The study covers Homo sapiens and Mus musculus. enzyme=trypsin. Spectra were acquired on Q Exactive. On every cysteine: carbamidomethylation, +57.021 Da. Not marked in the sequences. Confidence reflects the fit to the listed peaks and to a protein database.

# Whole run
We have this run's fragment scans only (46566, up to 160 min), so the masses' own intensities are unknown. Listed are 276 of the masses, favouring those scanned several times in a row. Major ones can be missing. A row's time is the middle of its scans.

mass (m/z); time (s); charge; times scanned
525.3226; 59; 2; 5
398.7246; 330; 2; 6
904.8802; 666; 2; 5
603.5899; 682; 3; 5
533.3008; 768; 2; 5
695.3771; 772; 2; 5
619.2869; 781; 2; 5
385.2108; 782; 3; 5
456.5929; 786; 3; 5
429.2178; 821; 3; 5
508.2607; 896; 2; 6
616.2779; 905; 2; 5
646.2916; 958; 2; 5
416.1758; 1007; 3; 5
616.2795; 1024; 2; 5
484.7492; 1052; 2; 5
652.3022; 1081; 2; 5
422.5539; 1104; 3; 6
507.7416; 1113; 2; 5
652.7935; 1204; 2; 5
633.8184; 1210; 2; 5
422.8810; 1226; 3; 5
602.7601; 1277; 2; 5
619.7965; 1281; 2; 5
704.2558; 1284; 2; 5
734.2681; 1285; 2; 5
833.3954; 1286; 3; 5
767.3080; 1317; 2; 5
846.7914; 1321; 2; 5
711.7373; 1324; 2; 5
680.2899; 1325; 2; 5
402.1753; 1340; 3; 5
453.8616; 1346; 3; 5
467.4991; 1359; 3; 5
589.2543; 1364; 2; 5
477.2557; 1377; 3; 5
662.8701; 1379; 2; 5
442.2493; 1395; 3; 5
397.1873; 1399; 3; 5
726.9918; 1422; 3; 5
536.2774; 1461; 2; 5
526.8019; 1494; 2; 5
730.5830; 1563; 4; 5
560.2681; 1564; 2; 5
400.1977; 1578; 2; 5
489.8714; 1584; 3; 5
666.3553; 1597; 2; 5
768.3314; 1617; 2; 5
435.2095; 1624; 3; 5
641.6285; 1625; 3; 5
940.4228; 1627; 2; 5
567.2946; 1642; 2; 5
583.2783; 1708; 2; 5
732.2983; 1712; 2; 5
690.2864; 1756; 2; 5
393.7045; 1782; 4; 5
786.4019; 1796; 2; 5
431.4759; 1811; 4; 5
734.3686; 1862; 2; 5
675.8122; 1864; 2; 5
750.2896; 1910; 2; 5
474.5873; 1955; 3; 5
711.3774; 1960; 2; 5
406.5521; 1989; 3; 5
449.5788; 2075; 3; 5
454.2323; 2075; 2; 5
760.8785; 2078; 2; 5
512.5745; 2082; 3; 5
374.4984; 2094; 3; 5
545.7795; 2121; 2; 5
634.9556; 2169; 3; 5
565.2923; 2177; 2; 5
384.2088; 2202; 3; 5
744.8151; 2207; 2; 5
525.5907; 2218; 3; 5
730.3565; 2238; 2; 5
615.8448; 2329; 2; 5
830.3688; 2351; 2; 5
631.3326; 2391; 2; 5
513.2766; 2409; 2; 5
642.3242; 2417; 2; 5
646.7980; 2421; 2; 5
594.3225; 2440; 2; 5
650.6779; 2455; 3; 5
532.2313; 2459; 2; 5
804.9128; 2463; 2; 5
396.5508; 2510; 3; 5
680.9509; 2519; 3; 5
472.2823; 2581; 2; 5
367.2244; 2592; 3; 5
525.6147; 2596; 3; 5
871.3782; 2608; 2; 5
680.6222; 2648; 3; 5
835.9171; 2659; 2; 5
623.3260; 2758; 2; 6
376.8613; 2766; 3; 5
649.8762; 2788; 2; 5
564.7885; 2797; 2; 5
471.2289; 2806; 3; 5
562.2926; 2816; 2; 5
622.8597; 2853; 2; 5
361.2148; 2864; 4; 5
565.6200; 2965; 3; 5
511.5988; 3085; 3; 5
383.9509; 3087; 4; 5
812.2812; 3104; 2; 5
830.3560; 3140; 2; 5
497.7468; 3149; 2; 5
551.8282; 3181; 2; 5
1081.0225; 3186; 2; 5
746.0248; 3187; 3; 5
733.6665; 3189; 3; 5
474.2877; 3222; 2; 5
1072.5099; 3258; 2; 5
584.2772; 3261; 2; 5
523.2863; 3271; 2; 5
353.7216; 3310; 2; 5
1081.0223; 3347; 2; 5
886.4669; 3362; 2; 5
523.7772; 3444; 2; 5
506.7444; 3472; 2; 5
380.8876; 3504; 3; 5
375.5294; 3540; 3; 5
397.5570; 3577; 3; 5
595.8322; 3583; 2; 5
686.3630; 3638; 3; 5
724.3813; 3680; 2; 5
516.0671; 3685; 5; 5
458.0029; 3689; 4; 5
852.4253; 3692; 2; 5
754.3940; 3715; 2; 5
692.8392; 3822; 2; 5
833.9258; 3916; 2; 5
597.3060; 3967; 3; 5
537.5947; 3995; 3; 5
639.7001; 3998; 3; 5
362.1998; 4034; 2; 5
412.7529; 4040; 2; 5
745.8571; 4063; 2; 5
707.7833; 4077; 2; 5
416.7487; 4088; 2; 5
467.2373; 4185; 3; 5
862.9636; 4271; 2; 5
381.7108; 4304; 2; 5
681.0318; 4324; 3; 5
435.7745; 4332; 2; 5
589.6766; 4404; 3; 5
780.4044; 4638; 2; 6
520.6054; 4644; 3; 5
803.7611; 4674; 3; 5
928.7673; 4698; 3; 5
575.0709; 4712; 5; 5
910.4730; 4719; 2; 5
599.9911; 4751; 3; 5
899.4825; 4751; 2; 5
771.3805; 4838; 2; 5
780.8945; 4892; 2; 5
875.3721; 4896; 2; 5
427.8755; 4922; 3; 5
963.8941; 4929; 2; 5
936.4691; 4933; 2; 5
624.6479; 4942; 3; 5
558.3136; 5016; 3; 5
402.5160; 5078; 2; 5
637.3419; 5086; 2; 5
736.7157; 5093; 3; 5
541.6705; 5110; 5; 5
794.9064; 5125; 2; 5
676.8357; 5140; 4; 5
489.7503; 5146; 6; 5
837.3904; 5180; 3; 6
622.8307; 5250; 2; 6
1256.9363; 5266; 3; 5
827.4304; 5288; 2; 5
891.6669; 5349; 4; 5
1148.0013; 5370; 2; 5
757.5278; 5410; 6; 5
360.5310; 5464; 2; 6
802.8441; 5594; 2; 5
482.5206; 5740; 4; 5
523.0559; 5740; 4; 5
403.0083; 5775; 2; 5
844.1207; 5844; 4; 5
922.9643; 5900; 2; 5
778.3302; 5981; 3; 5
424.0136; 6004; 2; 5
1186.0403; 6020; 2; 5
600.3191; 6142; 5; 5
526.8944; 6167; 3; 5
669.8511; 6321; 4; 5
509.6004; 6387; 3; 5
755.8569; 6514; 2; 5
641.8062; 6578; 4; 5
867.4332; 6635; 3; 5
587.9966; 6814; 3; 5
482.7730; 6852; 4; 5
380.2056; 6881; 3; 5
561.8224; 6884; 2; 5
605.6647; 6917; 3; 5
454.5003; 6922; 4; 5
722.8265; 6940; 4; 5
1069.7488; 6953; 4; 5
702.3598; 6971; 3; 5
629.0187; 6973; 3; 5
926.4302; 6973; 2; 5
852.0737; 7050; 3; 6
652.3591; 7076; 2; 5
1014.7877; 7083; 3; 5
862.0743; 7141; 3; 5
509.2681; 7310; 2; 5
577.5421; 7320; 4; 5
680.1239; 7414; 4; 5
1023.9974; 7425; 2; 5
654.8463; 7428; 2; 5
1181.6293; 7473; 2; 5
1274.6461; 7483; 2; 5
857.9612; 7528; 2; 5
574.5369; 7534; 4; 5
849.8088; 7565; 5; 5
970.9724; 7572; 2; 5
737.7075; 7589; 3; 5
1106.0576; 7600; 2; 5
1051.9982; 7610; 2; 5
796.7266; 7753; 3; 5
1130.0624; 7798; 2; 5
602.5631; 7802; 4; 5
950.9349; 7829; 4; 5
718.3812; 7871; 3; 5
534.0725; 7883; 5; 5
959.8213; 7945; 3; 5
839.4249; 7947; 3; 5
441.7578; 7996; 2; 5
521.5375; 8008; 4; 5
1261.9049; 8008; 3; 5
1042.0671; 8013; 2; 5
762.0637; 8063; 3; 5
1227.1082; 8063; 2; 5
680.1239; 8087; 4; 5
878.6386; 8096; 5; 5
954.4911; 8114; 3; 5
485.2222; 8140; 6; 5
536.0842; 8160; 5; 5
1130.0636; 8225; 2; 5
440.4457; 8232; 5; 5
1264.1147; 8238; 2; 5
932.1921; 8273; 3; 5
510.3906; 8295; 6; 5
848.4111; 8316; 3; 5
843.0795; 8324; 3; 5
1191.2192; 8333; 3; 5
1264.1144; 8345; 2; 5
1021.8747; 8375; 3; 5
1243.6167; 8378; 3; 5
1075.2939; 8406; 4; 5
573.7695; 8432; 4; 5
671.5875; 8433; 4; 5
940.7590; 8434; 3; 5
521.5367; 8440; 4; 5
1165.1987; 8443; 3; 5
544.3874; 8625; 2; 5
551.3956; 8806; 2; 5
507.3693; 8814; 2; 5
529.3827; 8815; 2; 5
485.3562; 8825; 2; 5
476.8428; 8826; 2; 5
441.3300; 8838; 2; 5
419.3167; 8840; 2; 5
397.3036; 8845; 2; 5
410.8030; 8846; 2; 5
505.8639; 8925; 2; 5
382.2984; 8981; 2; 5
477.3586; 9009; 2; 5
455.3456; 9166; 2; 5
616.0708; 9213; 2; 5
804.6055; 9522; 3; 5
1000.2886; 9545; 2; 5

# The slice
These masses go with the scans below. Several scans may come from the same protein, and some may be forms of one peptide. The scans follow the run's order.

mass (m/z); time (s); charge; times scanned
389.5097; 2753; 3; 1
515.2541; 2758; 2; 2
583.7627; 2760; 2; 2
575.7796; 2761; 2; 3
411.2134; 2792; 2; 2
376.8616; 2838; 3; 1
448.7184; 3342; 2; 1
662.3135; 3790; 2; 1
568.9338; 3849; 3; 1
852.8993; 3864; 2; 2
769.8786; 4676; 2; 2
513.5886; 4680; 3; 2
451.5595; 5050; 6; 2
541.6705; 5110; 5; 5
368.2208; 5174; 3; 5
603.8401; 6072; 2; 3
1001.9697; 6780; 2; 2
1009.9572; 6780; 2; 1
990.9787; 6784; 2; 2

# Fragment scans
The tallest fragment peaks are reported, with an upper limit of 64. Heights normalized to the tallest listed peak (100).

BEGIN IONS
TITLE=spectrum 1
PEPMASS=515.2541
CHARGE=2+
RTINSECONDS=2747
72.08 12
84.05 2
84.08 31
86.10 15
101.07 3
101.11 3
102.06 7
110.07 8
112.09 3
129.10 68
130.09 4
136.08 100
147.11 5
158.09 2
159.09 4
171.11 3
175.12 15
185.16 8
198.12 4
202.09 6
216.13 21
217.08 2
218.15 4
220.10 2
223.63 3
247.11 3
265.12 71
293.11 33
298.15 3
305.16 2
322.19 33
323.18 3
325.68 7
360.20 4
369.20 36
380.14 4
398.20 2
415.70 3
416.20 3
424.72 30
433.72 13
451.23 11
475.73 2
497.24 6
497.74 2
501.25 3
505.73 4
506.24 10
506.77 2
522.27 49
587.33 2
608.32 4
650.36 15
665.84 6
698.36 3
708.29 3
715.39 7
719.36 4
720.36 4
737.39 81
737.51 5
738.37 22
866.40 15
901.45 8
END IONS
Matches: {"YESKAEFR": "99%"}
From: Clustered mitochondria protein homolog (Cluh, Q5SW19, Mus musculus)
Peak labels: imm. E-H2O 84.05 | imm. K-NH3 84.08 | imm. K 101.11 | imm. E 102.06 | imm. R-NH3 112.09 | imm. Y 136.08 | y1-NH3 158.09 | y1 175.12 | internal-SK-H2O 198.12 | internal-SK 216.13 | internal-ES 217.08 | a2 265.12 | b2 293.11 | y2-NH3 305.16 | y2 322.19 | y5²⁺ 325.68 | y6-H2O²⁺ 360.20 | y6²⁺ 369.20 | y7-H2O²⁺ 424.72 | y7²⁺ 433.72 | y3 451.23 | parent-H2O²⁺ 506.24 | y4 522.27 | y5 650.36 | y6-NH3 720.36 | y6 737.39

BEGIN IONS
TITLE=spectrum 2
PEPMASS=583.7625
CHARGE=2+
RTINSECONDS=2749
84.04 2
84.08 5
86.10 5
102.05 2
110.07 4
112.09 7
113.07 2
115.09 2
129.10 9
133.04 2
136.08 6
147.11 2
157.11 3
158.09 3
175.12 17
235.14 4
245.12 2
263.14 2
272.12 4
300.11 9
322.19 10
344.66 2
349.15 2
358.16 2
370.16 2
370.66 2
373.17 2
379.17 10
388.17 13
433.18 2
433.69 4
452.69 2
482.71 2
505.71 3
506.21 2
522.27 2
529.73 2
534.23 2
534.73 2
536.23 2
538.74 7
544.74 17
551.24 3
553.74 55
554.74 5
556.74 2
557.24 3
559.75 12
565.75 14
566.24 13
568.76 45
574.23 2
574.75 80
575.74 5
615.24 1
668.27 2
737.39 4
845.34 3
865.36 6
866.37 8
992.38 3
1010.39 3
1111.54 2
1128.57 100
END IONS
Relative to scan 1, this peptide measures about 137.02 Da heavier. Recurring here: scan 1's y1, y2, y4 and y6.
Matches: {"VYESKAEFR plus a calcium ion in place of two protons (+37.947 Da), site not determined": "75%", "another sequence or form": "25%"}
From: Clustered mitochondria protein homolog (Cluh, Q5SW19, Mus musculus), if the peptide is right
Peak labels: imm. E-H2O 84.04 | imm. K-NH3 84.08 | imm. E 102.05 | imm. R-NH3 112.09 | imm. Y 136.08 | y1-H2O 157.11 | y1-NH3 158.09 | y1 175.12 | a2 235.14 | b2-H2O 245.12 | b2 263.14 | y2 322.19 | y7²⁺ 452.69 | y4 522.27 | y8²⁺ 534.23 | y8²⁺+i 534.73 | parent-H2O²⁺ 574.75 | y6 737.39 | b7 845.34

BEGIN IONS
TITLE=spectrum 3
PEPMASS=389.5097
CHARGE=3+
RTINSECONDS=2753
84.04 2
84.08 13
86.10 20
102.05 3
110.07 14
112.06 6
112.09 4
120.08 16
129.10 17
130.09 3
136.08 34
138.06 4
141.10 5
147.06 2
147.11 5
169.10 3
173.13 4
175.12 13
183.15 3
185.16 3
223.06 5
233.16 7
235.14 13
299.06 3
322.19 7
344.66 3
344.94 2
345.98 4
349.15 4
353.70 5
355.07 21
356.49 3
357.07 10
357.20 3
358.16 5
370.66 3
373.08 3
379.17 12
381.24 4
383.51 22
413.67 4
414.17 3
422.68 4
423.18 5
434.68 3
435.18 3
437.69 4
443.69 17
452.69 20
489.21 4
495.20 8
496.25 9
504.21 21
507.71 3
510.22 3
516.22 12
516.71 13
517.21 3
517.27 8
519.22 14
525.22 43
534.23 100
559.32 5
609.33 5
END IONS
Matches: {"VYESKAEFR with a calcium ion in place of two protons (+37.947 Da); the site is not settled": "80%", "another sequence or form": "20%"}
From: Clustered mitochondria protein homolog (Cluh, Q5SW19, Mus musculus), if the peptide is right
Peak labels: imm. E-H2O 84.04 | imm. K-NH3 84.08 | imm. E 102.05 | imm. R-NH3 112.09 | imm. F 120.08 | imm. Y 136.08 | y1 175.12 | a2 235.14 | y2 322.19 | y8³⁺ 356.49 | parent-H2O³⁺ 383.51 | b7-H2O²⁺ 414.17 | y7-H2O²⁺ 443.69 | y7²⁺ 452.69 | y8-H2O²⁺ 525.22 | y8²⁺ 534.23

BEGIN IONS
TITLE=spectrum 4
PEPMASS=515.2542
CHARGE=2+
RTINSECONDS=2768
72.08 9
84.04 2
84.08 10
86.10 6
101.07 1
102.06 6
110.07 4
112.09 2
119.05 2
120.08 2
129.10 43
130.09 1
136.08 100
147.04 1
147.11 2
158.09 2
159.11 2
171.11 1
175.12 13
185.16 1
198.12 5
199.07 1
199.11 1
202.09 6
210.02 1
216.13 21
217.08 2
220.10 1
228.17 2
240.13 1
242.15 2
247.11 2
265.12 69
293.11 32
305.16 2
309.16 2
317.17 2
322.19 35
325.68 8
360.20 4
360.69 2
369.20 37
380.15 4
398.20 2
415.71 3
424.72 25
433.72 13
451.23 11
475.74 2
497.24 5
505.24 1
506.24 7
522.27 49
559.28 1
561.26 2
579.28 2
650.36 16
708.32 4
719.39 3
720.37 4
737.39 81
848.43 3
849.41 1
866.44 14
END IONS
Same precursor as scan 1 and at about the same time. Recurring here: that scan's y2, y3, y4, y5, y5²⁺, y6, y6²⁺ and y7²⁺.
Matches: {"YESKAEFR": "99%"}
From: Clustered mitochondria protein homolog (Cluh, Q5SW19, Mus musculus)
Peak labels: imm. E-H2O 84.04 | imm. K-NH3 84.08 | imm. E 102.06 | imm. R-NH3 112.09 | imm. F 120.08 | imm. Y 136.08 | y1-NH3 158.09 | y1 175.12 | internal-SK-H2O 198.12 | internal-ES-H2O 199.07 | internal-SK 216.13 | internal-ES 217.08 | a2 265.12 | b2 293.11 | y2-NH3 305.16 | y5-NH3²⁺ 317.17 | y2 322.19 | y5²⁺ 325.68 | y6-H2O²⁺ 360.20 | y6²⁺ 369.20 | b3 380.15 | y7-H2O²⁺ 424.72 | y7²⁺ 433.72 | y3 451.23 | y4-NH3 505.24 | parent-H2O²⁺ 506.24 | y4 522.27 | b5-H2O 561.26 | b5 579.28 | y5 650.36 | b6 708.32 | y6-H2O 719.39 | y6-NH3 720.37 | y6 737.39 | y7-H2O 848.43 | y7-NH3 849.41 | y7 866.44

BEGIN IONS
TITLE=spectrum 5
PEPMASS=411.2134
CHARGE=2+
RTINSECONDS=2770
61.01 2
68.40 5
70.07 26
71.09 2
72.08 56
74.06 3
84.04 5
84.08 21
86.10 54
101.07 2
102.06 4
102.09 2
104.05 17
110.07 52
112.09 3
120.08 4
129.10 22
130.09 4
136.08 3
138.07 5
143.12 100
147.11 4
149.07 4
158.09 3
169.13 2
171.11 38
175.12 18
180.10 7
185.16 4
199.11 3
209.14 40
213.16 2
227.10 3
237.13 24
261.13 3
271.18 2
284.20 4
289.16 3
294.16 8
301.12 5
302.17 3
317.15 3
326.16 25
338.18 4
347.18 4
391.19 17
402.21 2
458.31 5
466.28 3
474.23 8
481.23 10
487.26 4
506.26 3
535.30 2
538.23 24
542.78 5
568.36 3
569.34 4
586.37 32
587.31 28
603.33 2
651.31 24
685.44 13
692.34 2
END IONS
Matches: {"AVLM[Oxidation]SER": "95%"}
From: Clustered mitochondria protein homolog (Cluh, Q5SW19, Mus musculus)
Peak labels: imm. V 72.08 | imm. E-H2O 84.04 | imm. L/I 86.10 | imm. E 102.06 | imm. M 104.05 | imm. R-NH3 112.09 | a2 143.12 | y1-NH3 158.09 | b2 171.11 | y1 175.12 | internal-VL-CO 185.16 | internal-VL 213.16 | internal-LM[Oxidation] 261.13 | b3 284.20 | y5-CH4SO²⁺ 294.16 | y5-H2O²⁺ 317.15 | y5²⁺ 326.16 | y3 391.19 | parent-H2O²⁺ 402.21 | y4-CH4SO 474.23 | y4 538.23 | y5-CH4SO 587.31 | y5 651.31
Apparently also in the isolation window: HVQGILR (2+), giving b2 237.13 | y4 458.31 | b5 535.30 | y5 586.37 | y6 685.44

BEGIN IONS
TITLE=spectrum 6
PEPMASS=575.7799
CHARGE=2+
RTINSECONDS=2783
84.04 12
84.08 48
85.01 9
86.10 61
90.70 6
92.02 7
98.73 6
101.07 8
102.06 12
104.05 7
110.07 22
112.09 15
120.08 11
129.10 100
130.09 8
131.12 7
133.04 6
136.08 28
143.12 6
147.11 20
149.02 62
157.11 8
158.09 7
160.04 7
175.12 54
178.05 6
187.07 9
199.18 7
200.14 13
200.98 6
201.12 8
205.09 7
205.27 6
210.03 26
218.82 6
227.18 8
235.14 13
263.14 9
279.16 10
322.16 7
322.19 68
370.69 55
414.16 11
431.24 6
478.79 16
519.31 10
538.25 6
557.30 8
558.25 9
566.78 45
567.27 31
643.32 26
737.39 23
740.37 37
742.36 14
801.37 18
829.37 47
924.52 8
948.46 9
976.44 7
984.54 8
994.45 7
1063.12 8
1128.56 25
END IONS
Against scan 4, this peptide measures about 121.05 Da heavier. Shared peaks include that scan's y1, y2 and y6. Moved by the same mass: scan 4's b2 to 414.16 (b3 here), b6 to 829.37 (b7 here).
Matches: {"VYESKAEFR with a sodium ion in place of a proton (+21.982 Da); the site is not settled": "90%"}
From: Clustered mitochondria protein homolog (Cluh, Q5SW19, Mus musculus)
Peak labels: imm. E-H2O 84.04 | imm. K-NH3 84.08 | imm. E 102.06 | imm. R-NH3 112.09 | imm. F 120.08 | imm. Y 136.08 | y1-H2O 157.11 | y1-NH3 158.09 | y1 175.12 | a2 235.14 | b2 263.14 | y2 322.19 | b3 414.16 | parent-H2O²⁺ 566.78 | parent-NH3²⁺ 567.27 | y6 737.39 | b7 829.37 | b8 976.44

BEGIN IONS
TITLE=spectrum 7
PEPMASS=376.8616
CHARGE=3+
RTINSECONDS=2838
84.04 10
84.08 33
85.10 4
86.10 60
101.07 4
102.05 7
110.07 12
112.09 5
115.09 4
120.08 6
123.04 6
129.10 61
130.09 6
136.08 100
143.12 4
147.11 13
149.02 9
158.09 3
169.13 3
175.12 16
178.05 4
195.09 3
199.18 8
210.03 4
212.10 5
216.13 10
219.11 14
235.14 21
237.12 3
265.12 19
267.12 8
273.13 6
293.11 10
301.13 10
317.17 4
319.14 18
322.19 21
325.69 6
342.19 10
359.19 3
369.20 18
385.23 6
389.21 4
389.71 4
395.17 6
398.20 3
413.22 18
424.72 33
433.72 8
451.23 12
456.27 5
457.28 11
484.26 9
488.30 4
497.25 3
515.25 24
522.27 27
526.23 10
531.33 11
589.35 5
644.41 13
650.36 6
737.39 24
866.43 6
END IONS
Against scan 6, this peptide measures about 21.98 Da lighter. Recurring here: that scan's y1, y2 and y6.
Matches: {"VYESKAEFR": "99%"}
From: Clustered mitochondria protein homolog (Cluh, Q5SW19, Mus musculus)
Peak labels: imm. E-H2O 84.04 | imm. K-NH3 84.08 | imm. E 102.05 | imm. R-NH3 112.09 | imm. F 120.08 | imm. Y 136.08 | y1-NH3 158.09 | y1 175.12 | internal-SK 216.13 | a2 235.14 | internal-YE-CO 265.12 | internal-YE 293.11 | y5-NH3²⁺ 317.17 | y2 322.19 | y5²⁺ 325.69 | y6²⁺ 369.20 | y7-H2O²⁺ 424.72 | y7²⁺ 433.72 | y3 451.23 | y8²⁺ 515.25 | y4 522.27 | y5 650.36 | y6 737.39 | y7 866.43
Apparently also in the isolation window: RGQAALDRLK (3+), giving y1 147.11 | b3 342.19 | b4 413.22 | b5 484.26 | y4 531.33 | y5 644.41

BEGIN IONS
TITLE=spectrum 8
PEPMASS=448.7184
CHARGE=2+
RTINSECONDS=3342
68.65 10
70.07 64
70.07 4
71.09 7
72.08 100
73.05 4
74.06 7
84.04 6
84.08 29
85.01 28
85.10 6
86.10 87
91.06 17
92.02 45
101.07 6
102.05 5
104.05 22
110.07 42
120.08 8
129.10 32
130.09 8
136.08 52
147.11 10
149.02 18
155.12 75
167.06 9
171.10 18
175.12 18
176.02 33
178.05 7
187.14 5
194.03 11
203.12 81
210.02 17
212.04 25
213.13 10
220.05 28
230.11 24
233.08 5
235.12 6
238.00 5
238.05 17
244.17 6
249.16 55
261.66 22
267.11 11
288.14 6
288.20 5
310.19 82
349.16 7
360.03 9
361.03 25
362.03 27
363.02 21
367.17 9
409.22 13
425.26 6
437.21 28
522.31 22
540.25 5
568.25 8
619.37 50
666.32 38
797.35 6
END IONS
Matches: {"VMGIEHPN": "60%", "another sequence or form": "40%"}
From: Clustered mitochondria protein homolog (Cluh, Q5SW19, Mus musculus), if the peptide is right
Peak labels: imm. P 70.07 | imm. V 72.08 | imm. E-H2O 84.04 | imm. L/I 86.10 | imm. E 102.05 | imm. M 104.05 | imm. H 110.07 | a2 203.12 | y2 230.11 | b3 288.14 | y3-H2O 349.16 | y3 367.17 | internal-GIEH 437.21 | y6 666.32 | y7 797.35

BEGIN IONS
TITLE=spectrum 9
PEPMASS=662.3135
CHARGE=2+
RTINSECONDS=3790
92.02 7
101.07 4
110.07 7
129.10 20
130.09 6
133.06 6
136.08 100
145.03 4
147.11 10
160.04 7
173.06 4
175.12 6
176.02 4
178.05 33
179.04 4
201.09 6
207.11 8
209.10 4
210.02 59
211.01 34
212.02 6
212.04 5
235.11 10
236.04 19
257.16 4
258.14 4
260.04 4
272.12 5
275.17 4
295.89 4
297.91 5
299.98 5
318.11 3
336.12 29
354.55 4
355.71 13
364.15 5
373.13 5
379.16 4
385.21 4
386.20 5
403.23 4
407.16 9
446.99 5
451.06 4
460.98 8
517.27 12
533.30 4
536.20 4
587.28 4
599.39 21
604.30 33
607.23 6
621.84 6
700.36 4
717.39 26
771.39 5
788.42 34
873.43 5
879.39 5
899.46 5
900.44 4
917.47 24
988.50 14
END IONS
Matches: {"GDYAEALSNQQK": "99%"}
From: Clustered mitochondria protein homolog (Cluh, Q5SW19, Mus musculus)
Peak labels: imm. Q 101.07 | y1-H2O 129.10 | y1-NH3 130.09 | imm. Y 136.08 | y1 147.11 | b2 173.06 | internal-AE 201.09 | internal-YA-CO 207.11 | internal-YA 235.11 | y2-H2O 257.16 | y2-NH3 258.14 | internal-AEA 272.12 | y2 275.17 | b3-H2O 318.11 | b3 336.12 | internal-YAE 364.15 | a4 379.16 | y3-NH3 386.20 | y3 403.23 | b4 407.16 | y4 517.27 | b5 536.20 | y5-NH3 587.28 | y5 604.30 | b6 607.23 | y6-NH3 700.36 | y6 717.39 | y7-NH3 771.39 | y7 788.42 | y8-H2O 899.46 | y8-NH3 900.44 | y8 917.47 | y9 988.50

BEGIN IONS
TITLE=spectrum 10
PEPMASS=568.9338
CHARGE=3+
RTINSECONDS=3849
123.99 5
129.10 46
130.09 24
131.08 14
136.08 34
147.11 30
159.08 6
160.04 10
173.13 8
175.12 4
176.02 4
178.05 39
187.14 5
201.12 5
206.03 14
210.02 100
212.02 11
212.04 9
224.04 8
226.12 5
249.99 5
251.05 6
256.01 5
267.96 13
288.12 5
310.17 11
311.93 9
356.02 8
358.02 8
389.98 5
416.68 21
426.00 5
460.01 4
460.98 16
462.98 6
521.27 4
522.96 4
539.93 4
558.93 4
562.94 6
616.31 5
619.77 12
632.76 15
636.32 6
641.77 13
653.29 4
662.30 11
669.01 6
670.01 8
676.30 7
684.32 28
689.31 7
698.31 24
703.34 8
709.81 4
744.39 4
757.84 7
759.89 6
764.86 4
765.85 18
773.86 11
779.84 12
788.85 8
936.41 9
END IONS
Matches: {"SALQHEKEGYTIYK, carrying a calcium ion in place of two protons (+37.947 Da) at an undetermined site": "90%"}
From: Clustered mitochondria protein homolog (Cluh, Q5SW19, Mus musculus)
Peak labels: y1-H2O 129.10 | y1-NH3 130.09 | a2 131.08 | imm. Y 136.08 | y1 147.11 | b2 159.08 | y2 310.17 | b7²⁺ 416.68 | y13³⁺ 539.93 | parent-H2O³⁺ 562.94 | b11-H2O²⁺ 632.76 | b11²⁺ 641.77 | y10²⁺ 653.29 | b12-H2O²⁺ 689.31 | b12²⁺ 698.31 | y6 744.39 | y12-H2O²⁺ 764.86 | y12²⁺ 773.86 | b13²⁺ 779.84

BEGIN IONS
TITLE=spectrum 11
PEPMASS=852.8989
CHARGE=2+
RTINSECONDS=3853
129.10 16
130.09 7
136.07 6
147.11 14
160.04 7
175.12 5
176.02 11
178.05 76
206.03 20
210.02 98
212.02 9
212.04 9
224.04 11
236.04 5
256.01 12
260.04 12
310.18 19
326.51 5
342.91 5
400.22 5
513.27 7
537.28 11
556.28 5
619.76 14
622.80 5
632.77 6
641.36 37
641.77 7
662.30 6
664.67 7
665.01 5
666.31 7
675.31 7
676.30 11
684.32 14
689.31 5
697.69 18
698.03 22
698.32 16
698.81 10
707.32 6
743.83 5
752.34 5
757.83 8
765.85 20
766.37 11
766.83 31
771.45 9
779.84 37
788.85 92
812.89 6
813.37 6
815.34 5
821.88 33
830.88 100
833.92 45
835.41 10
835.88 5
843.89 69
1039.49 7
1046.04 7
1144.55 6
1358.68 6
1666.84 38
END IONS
Matches: {"SALQHEKEGYTIYK and a calcium ion in place of two protons (+37.947 Da), position not fixed by the fragments": "40%", "another sequence or form": "60%"}
From: Clustered mitochondria protein homolog (Cluh, Q5SW19, Mus musculus), if the peptide is right
Peak labels: y1-H2O 129.10 | y1-NH3 130.09 | imm. Y 136.07 | y1 147.11 | y2 310.18 | b4 400.22 | b5 537.28 | b11-H2O²⁺ 632.77 | b11²⁺ 641.77 | b6 666.31 | b12-H2O²⁺ 689.31 | b12²⁺ 698.32 | b13²⁺ 779.84 | parent-H2O²⁺ 843.89 | y8 1039.49

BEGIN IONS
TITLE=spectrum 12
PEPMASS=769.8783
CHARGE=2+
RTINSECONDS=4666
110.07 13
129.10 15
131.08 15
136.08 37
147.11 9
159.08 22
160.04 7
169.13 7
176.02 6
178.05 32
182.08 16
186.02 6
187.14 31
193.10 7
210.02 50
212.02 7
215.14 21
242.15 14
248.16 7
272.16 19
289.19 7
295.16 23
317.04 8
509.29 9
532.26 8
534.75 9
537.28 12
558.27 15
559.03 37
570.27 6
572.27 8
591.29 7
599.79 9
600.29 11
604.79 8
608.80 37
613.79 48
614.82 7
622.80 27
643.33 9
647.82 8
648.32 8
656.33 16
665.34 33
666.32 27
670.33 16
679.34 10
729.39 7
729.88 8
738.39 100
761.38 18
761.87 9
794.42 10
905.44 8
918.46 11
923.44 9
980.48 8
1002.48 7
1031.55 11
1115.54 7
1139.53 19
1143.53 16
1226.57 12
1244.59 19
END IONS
Matches: {"SALQHEKEGYTIY": "99%"}
From: Clustered mitochondria protein homolog (Cluh, Q5SW19, Mus musculus)
Peak labels: imm. H 110.07 | a2 131.08 | imm. Y 136.08 | b2 159.08 | y1 182.08 | b3 272.16 | y2 295.16 | b5 537.28 | y9²⁺ 570.27 | b10²⁺ 572.27 | b11-H2O²⁺ 613.79 | b11²⁺ 622.80 | b6 666.32 | b12-H2O²⁺ 670.33 | b12²⁺ 679.34 | b7 794.42 | b8-H2O 905.44 | b9 980.48 | y8 1002.48 | a10 1115.54 | y9 1139.53 | b10 1143.53 | b11-H2O 1226.57 | b11 1244.59

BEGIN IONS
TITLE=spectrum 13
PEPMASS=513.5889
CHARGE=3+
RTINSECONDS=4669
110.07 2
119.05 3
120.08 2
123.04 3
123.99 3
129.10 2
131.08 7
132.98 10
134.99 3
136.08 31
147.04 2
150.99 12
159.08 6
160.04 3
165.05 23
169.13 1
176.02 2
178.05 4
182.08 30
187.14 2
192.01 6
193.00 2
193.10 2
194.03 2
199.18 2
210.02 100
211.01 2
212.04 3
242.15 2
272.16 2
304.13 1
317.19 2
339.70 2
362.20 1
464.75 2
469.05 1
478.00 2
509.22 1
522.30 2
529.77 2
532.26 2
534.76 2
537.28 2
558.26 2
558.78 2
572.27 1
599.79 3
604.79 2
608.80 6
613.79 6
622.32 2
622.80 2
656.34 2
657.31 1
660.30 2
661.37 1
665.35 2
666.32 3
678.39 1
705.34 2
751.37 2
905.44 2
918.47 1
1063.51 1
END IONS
The same neutral mass as scan 12, at another charge and at about the same time. Recurring here: that scan's b2, b3, b5, b6, b10²⁺, b11²⁺ and y1.
Matches: {"SALQHEKEGYTIY": "99%"}
From: Clustered mitochondria protein homolog (Cluh, Q5SW19, Mus musculus)
Peak labels: imm. H 110.07 | a2 131.08 | imm. Y 136.08 | b2 159.08 | y1 182.08 | b3 272.16 | b5 537.28 | b10²⁺ 572.27 | b11-H2O²⁺ 613.79 | b11²⁺ 622.80 | b6 666.32 | b8-H2O 905.44

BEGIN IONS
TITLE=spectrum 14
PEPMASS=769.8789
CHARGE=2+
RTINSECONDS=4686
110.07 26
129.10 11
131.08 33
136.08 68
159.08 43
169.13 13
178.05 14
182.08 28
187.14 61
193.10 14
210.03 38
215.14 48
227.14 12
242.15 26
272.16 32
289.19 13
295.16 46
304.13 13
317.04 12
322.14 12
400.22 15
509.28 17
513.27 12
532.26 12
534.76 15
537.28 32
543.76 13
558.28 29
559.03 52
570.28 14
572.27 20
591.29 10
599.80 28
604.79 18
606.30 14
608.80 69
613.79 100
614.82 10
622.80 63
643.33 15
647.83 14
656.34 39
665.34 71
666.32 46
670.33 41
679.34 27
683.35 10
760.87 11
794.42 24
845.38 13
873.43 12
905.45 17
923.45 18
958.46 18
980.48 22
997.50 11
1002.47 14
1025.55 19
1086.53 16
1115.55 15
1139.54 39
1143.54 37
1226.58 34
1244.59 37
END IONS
The same precursor as scan 12 and at about the same time. The peaks in common include that scan's b11, b11²⁺, b12²⁺, y1, y2, y8, y9 and y9²⁺.
Matches: {"SALQHEKEGYTIY": "99%"}
From: Clustered mitochondria protein homolog (Cluh, Q5SW19, Mus musculus)
Peak labels: imm. H 110.07 | a2 131.08 | imm. Y 136.08 | b2 159.08 | y1 182.08 | internal-TI-CO 187.14 | internal-TI 215.14 | internal-LQ 242.15 | b3 272.16 | y2 295.16 | internal-GYT-H2O 304.13 | internal-GYT 322.14 | b4 400.22 | a5 509.28 | b5 537.28 | y9²⁺ 570.28 | b10²⁺ 572.27 | b11-H2O²⁺ 613.79 | b11²⁺ 622.80 | b6 666.32 | b12-H2O²⁺ 670.33 | b12²⁺ 679.34 | parent-H2O²⁺ 760.87 | b7 794.42 | y7 873.43 | b8-H2O 905.45 | b8 923.45 | b9 980.48 | y8 1002.47 | a10 1115.55 | y9 1139.54 | b10 1143.54 | b11-H2O 1226.58 | b11 1244.59

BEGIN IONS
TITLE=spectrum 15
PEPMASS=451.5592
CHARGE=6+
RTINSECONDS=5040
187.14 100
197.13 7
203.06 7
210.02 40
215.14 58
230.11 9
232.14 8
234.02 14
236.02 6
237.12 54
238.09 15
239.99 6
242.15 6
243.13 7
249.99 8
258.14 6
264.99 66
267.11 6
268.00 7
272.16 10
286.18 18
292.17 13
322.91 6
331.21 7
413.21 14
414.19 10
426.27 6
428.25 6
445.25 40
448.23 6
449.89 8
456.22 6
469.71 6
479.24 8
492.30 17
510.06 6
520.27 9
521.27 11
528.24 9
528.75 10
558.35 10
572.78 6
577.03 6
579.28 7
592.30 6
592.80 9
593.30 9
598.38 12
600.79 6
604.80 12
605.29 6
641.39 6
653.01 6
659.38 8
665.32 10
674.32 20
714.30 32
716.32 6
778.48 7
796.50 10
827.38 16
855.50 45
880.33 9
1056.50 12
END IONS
Matches: {"SALQHEKEGYTIYKTQLGEDHEK": "90%"}
From: Clustered mitochondria protein homolog (Cluh, Q5SW19, Mus musculus)
Peak labels: y2-H2O 258.14 | b3 272.16 | y3 413.21 | y7²⁺ 414.19 | y11³⁺ 449.89 | y8-NH3²⁺ 469.71 | y13³⁺ 521.27 | y4 528.24 | y9²⁺ 528.75 | y10²⁺ 592.80 | y10²⁺+i 593.30 | y11-H2O²⁺ 665.32 | y11²⁺ 674.32 | y6 714.30 | y7 827.38 | y9 1056.50

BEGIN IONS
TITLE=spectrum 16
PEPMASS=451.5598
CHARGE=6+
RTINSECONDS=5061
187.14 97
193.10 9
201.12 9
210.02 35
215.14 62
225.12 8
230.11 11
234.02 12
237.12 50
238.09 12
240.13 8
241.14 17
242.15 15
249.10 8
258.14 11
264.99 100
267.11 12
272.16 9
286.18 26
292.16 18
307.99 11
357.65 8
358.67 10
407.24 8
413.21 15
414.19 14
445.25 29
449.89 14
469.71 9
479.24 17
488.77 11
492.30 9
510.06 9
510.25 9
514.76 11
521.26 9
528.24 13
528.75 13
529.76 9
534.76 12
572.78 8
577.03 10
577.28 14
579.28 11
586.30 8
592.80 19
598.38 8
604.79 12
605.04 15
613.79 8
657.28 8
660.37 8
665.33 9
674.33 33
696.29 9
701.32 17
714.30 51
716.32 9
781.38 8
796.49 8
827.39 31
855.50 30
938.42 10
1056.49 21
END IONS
Same precursor as scan 15 and at about the same time. Recurring here: that scan's y6, y7, y9, y9²⁺, y10²⁺, y11²⁺, y11³⁺ and y13³⁺.
Matches: {"SALQHEKEGYTIYKTQLGEDHEK": "90%"}
From: Clustered mitochondria protein homolog (Cluh, Q5SW19, Mus musculus)
Peak labels: y2-H2O 258.14 | b3 272.16 | y6²⁺ 357.65 | y3 413.21 | y11³⁺ 449.89 | y13³⁺ 521.26 | y4 528.24 | y9²⁺ 528.75 | y10²⁺ 592.80 | b11-H2O²⁺ 613.79 | y5 657.28 | y11-H2O²⁺ 665.33 | y11²⁺ 674.33 | y6-H2O 696.29 | y6 714.30 | y7 827.39 | y8-NH3 938.42 | y9 1056.49

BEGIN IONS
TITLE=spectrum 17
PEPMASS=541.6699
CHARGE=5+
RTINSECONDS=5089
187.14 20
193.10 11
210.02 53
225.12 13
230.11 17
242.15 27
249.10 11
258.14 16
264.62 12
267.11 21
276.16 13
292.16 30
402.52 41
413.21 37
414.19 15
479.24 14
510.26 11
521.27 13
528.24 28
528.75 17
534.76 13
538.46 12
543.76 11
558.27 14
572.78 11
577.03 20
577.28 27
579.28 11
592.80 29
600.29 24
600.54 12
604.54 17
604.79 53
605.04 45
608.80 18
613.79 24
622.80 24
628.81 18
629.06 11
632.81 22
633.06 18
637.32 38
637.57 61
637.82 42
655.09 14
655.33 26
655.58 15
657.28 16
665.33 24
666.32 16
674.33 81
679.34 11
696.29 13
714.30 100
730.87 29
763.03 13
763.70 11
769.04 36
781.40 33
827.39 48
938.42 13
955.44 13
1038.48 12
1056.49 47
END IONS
The same neutral mass as scan 15, at another charge. Recurring here: that scan's y4, y6, y7, y9, y9²⁺, y10²⁺, y11²⁺ and y13³⁺.
Matches: {"SALQHEKEGYTIYKTQLGEDHEK": "99%"}
From: Clustered mitochondria protein homolog (Cluh, Q5SW19, Mus musculus)
Peak labels: internal-TQ 230.11 | internal-LQ 242.15 | internal-HE-H2O 249.10 | y2-H2O 258.14 | y4²⁺ 264.62 | internal-HE 267.11 | y2 276.16 | internal-YK 292.16 | y3 413.21 | y13³⁺ 521.27 | y4 528.24 | y9²⁺ 528.75 | y10²⁺ 592.80 | b11-H2O²⁺ 613.79 | b11²⁺ 622.80 | y5 657.28 | y11-H2O²⁺ 665.33 | b6 666.32 | y11²⁺ 674.33 | b12²⁺ 679.34 | y6-H2O 696.29 | y6 714.30 | y12²⁺ 730.87 | y19³⁺ 769.04 | y13²⁺ 781.40 | y7 827.39 | y8-NH3 938.42 | y8 955.44 | y9-H2O 1038.48 | y9 1056.49

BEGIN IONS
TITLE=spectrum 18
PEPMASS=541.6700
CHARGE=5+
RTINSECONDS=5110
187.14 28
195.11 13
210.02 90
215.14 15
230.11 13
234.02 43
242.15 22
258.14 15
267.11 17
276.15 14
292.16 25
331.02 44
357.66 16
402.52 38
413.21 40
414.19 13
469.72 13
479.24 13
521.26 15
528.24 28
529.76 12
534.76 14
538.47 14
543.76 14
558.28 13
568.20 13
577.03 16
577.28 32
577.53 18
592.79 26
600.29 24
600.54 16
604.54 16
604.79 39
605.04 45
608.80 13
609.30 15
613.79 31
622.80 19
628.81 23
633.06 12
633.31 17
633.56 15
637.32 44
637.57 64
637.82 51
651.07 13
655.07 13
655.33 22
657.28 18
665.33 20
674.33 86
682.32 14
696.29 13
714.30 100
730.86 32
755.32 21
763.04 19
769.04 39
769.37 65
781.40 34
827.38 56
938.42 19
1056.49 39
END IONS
Same precursor as scan 17 and at about the same time. Recurring here: scan 17's y7, y9, y10²⁺, y11²⁺, y12²⁺, y13²⁺, y13³⁺ and y19³⁺.
Matches: {"SALQHEKEGYTIYKTQLGEDHEK": "99%"}
From: Clustered mitochondria protein homolog (Cluh, Q5SW19, Mus musculus)
Peak labels: y2-H2O 258.14 | y2 276.15 | y6²⁺ 357.66 | y3 413.21 | y7²⁺ 414.19 | y8-NH3²⁺ 469.72 | y13³⁺ 521.26 | y4 528.24 | y10²⁺ 592.79 | b11-H2O²⁺ 613.79 | b11²⁺ 622.80 | y5 657.28 | y11-H2O²⁺ 665.33 | y11²⁺ 674.33 | y6-H2O 696.29 | y6 714.30 | y12²⁺ 730.86 | y19³⁺ 769.04 | y19³⁺+i 769.37 | y13²⁺ 781.40 | y7 827.38 | y8-NH3 938.42 | y9 1056.49

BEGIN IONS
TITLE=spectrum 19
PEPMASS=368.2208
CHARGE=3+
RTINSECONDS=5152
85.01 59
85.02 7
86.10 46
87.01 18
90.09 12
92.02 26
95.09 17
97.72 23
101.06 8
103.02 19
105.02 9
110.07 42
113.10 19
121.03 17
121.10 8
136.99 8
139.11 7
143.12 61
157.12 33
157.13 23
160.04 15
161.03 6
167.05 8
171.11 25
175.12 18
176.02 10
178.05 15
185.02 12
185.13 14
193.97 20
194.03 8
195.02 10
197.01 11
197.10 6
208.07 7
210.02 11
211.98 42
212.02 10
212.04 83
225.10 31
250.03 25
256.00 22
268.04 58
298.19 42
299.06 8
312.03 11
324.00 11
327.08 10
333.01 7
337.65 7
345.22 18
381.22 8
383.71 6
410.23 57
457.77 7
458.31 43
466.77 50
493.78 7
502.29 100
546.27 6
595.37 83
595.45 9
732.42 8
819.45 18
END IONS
Matches: {"VALSHHLVAR": "99%"}
From: Clustered mitochondria protein homolog (Cluh, Q5SW19, Mus musculus)
Peak labels: imm. L/I 86.10 | imm. H 110.07 | a2 143.12 | internal-AL-CO 157.13 | b2 171.11 | y1 175.12 | internal-AL 185.13 | internal-SH-CO 197.10 | internal-SH 225.10 | y5²⁺ 298.19 | y3 345.22 | y7²⁺ 410.23 | y8-H2O²⁺ 457.77 | y4 458.31 | y8²⁺ 466.77 | y9-NH3²⁺ 493.78 | y9²⁺ 502.29 | y5 595.37 | y6 732.42 | y7 819.45

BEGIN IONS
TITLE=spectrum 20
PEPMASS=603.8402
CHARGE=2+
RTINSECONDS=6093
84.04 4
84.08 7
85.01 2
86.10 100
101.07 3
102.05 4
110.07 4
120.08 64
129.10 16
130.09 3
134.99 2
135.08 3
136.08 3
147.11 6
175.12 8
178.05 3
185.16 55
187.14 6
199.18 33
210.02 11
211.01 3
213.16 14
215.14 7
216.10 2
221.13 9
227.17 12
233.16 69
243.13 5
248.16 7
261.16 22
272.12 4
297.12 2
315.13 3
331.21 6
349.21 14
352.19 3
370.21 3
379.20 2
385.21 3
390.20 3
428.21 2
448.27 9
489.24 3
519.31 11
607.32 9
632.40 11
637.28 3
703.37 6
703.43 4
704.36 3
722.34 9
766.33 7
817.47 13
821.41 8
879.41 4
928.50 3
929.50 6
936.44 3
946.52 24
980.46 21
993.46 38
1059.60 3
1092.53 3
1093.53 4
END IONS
Matches: {"FLENALAVTTK": "99%"}
From: Clustered mitochondria protein homolog (Cluh, Q5SW19, Mus musculus)
Peak labels: imm. E-H2O 84.04 | imm. K-NH3 84.08 | imm. L/I 86.10 | imm. E 102.05 | imm. F 120.08 | y1-H2O 129.10 | y1-NH3 130.09 | y1 147.11 | internal-LE-CO 215.14 | a2 233.16 | internal-LE 243.13 | y2 248.16 | b2 261.16 | internal-ENA-H2O 297.12 | internal-ENA 315.13 | y3 349.21 | internal-NALA 370.21 | b3 390.20 | internal-LENA 428.21 | y4 448.27 | y5 519.31 | y6 632.40 | y7 703.43 | y8 817.47 | y9-H2O 928.50 | y9 946.52 | y10 1059.60
Apparently also in the isolation window: LVGDVDFEGVR (2+), giving y1 175.12 | b2 213.16 | y3 331.21 | b4 385.21 | y5 607.32 | y6 722.34 | y7 821.41 | y8 936.44 | y9 993.46 | y10 1092.53

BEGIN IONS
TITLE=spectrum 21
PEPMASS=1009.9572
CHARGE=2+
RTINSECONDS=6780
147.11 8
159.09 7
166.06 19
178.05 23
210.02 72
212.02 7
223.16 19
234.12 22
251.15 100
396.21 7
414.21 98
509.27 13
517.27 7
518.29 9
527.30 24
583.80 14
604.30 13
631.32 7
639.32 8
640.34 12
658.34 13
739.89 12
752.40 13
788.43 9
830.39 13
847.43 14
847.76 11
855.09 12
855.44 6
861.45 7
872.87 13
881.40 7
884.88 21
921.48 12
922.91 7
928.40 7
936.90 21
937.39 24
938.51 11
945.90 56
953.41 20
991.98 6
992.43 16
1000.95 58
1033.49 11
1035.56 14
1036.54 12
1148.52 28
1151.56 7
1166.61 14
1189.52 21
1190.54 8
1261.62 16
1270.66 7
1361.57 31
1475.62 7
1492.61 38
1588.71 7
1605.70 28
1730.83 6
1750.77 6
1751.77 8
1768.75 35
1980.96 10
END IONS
Relative to scan 9, this peptide measures about 695.29 Da heavier. Recurring here: that scan's y1, y4, y5 and y7.
Matches: {"LHYIMGDYAEALSNQQK + a potassium ion in place of a proton (+37.956 Da) (site open)": "90%"}
From: Clustered mitochondria protein homolog (Cluh, Q5SW19, Mus musculus)
Peak labels: y1 147.11 | a2 223.16 | b2 251.15 | b3-H2O 396.21 | b3 414.21 | y4 517.27 | b4 527.30 | y5 604.30 | b5-H2O 640.34 | b5 658.34 | y7 788.43 | b7 830.39 | b15²⁺ 872.87 | y15²⁺ 884.88 | b16-NH3²⁺ 928.40 | b16²⁺ 936.90 | y16²⁺ 953.41 | parent-H2O²⁺ 1000.95 | y10 1189.52 | y12 1361.57 | y13 1492.61 | y14 1605.70 | y15-H2O 1750.77 | y15-NH3 1751.77 | y15 1768.75

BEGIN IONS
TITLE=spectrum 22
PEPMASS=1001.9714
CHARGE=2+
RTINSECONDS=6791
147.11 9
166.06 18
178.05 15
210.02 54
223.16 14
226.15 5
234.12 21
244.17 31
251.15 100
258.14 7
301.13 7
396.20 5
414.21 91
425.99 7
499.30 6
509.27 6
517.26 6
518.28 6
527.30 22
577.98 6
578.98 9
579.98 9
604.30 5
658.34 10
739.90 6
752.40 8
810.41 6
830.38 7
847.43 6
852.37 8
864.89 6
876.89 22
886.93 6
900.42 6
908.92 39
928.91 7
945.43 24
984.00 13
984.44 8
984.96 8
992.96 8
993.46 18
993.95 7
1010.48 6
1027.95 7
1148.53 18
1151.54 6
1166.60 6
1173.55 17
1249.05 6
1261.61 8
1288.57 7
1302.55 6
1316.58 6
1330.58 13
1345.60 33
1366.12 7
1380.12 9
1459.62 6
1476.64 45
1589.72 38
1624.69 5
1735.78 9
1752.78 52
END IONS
Compared with scan 21, the neutral mass is about 15.97 Da lighter. The peaks in common include scan 21's b2, b3, b4, b5, b7, y1 and y5. Moved by the same mass, divided by the ion's charge: scan 21's b15²⁺ to 864.89, b16²⁺ to 928.91, y10 to 1173.55, y12 to 1345.60, y13 to 1476.64.
Matches: {"LHYIMGDYAEALSNQQK + a sodium ion in place of a proton (+21.982 Da) (site open)": "90%"}
From: Clustered mitochondria protein homolog (Cluh, Q5SW19, Mus musculus)
Peak labels: y1 147.11 | a2 223.16 | b2 251.15 | y2-NH3 258.14 | internal-HY 301.13 | b3-H2O 396.20 | b3 414.21 | a4 499.30 | b4 527.30 | y5 604.30 | b5 658.34 | b7 830.38 | b15²⁺ 864.89 | y15²⁺ 876.89 | b16²⁺ 928.91 | y16²⁺ 945.43 | parent-H2O²⁺ 992.96 | b8 993.46 | y9 1010.48 | y10 1173.55 | y11 1288.57 | y12 1345.60 | y13-NH3 1459.62 | y13 1476.64 | y14 1589.72 | y15 1752.78

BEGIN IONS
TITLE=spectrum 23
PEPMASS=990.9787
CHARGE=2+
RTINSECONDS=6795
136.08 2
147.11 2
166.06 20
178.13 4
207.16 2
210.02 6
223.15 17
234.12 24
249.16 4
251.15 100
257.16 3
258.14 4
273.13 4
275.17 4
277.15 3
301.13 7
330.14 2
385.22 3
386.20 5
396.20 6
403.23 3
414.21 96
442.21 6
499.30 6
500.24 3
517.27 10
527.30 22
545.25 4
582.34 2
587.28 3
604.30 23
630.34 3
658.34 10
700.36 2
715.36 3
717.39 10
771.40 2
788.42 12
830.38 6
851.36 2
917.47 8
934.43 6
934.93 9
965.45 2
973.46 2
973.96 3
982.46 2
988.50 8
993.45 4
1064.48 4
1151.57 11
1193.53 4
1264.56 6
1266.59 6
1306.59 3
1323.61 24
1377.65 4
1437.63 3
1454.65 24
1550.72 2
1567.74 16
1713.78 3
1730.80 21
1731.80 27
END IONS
Compared with scan 22, this peptide measures about 21.99 Da lighter. Recurring here: that scan's b2, b3, b4, b5, b7, b8, y1 and y5. Moved by the same mass: that scan's y9 to 988.50, y10 to 1151.57, y11 to 1266.59, y12 to 1323.61, y13 to 1454.65.
Matches: {"LHYIMGDYAEALSNQQK": "99%"}
From: Clustered mitochondria protein homolog (Cluh, Q5SW19, Mus musculus)
Peak labels: imm. Y 136.08 | y1 147.11 | a2 223.15 | internal-YI-CO 249.16 | b2 251.15 | y2-H2O 257.16 | y2-NH3 258.14 | internal-HY-CO 273.13 | y2 275.17 | internal-YI 277.15 | internal-HY 301.13 | internal-SNQ 330.14 | y3-H2O 385.22 | y3-NH3 386.20 | b3-H2O 396.20 | y3 403.23 | b3 414.21 | a4 499.30 | y4-NH3 500.24 | y4 517.27 | b4 527.30 | internal-HYIM 545.25 | y5-NH3 587.28 | y5 604.30 | a5 630.34 | b5 658.34 | y6-NH3 700.36 | b6 715.36 | y6 717.39 | y7-NH3 771.40 | y7 788.42 | b7 830.38 | y8 917.47 | y16²⁺ 934.43 | y16²⁺+i 934.93 | a8 965.45 | parent-NH3²⁺ 982.46 | y9 988.50 | b8 993.45 | b9 1064.48 | y10 1151.57 | b10 1193.53 | b11 1264.56 | y11 1266.59 | y12-NH3 1306.59 | y12 1323.61 | b12 1377.65 | y13-NH3 1437.63 | y13 1454.65 | y14-NH3 1550.72 | y14 1567.74 | y15-NH3 1713.78 | y15 1730.80 | y15+i 1731.80

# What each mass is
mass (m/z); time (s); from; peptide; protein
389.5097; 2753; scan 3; VYESKAEFR plus a calcium ion in place of two protons (+37.947 Da), site not determined (uncertain); Cluh, if the peptide is right
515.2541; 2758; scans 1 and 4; YESKAEFR; Cluh
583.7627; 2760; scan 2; VYESKAEFR plus a calcium ion in place of two protons (+37.947 Da), site not determined (uncertain); Cluh, if the peptide is right
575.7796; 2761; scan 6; VYESKAEFR with a sodium ion in place of a proton (+21.982 Da) (unlocalised); Cluh
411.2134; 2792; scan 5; AVLM[Oxidation]SER; Cluh
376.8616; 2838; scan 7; VYESKAEFR; Cluh
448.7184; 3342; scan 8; VMGIEHPN (uncertain); Cluh, if the peptide is right
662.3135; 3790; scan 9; GDYAEALSNQQK; Cluh
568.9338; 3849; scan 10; SALQHEKEGYTIYK plus a calcium ion in place of two protons (+37.947 Da), site not determined; Cluh
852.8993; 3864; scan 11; SALQHEKEGYTIYK with a calcium ion in place of two protons (+37.947 Da); the site is not settled (only a guess); Cluh, if the peptide is right
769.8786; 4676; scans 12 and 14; SALQHEKEGYTIY; Cluh
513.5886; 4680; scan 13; SALQHEKEGYTIY; Cluh
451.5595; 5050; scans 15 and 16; SALQHEKEGYTIYKTQLGEDHEK; Cluh
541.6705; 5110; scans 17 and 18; SALQHEKEGYTIYKTQLGEDHEK; Cluh
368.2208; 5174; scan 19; VALSHHLVAR; Cluh
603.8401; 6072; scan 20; FLENALAVTTK; Cluh
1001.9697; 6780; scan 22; LHYIMGDYAEALSNQQK and a sodium ion in place of a proton (+21.982 Da), position not fixed by the fragments; Cluh
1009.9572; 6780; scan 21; LHYIMGDYAEALSNQQK with a potassium ion in place of a proton (+37.956 Da); the site is not settled; Cluh
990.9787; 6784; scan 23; LHYIMGDYAEALSNQQK; Cluh

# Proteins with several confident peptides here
- Scans 1, 4, 5, 6, 7, 9, 10, 12, 13, 14, 15, 16, 17, 18, 19, 20, 21, 22 and 23: 10 peptides of Clustered mitochondria protein homolog (Cluh, Q5SW19, Mus musculus). These scans cover residues 1031-1054, 1128-1138 and 1147-1188 of its 1315 residues. Scans 2, 3, 8 and 11 may belong here too.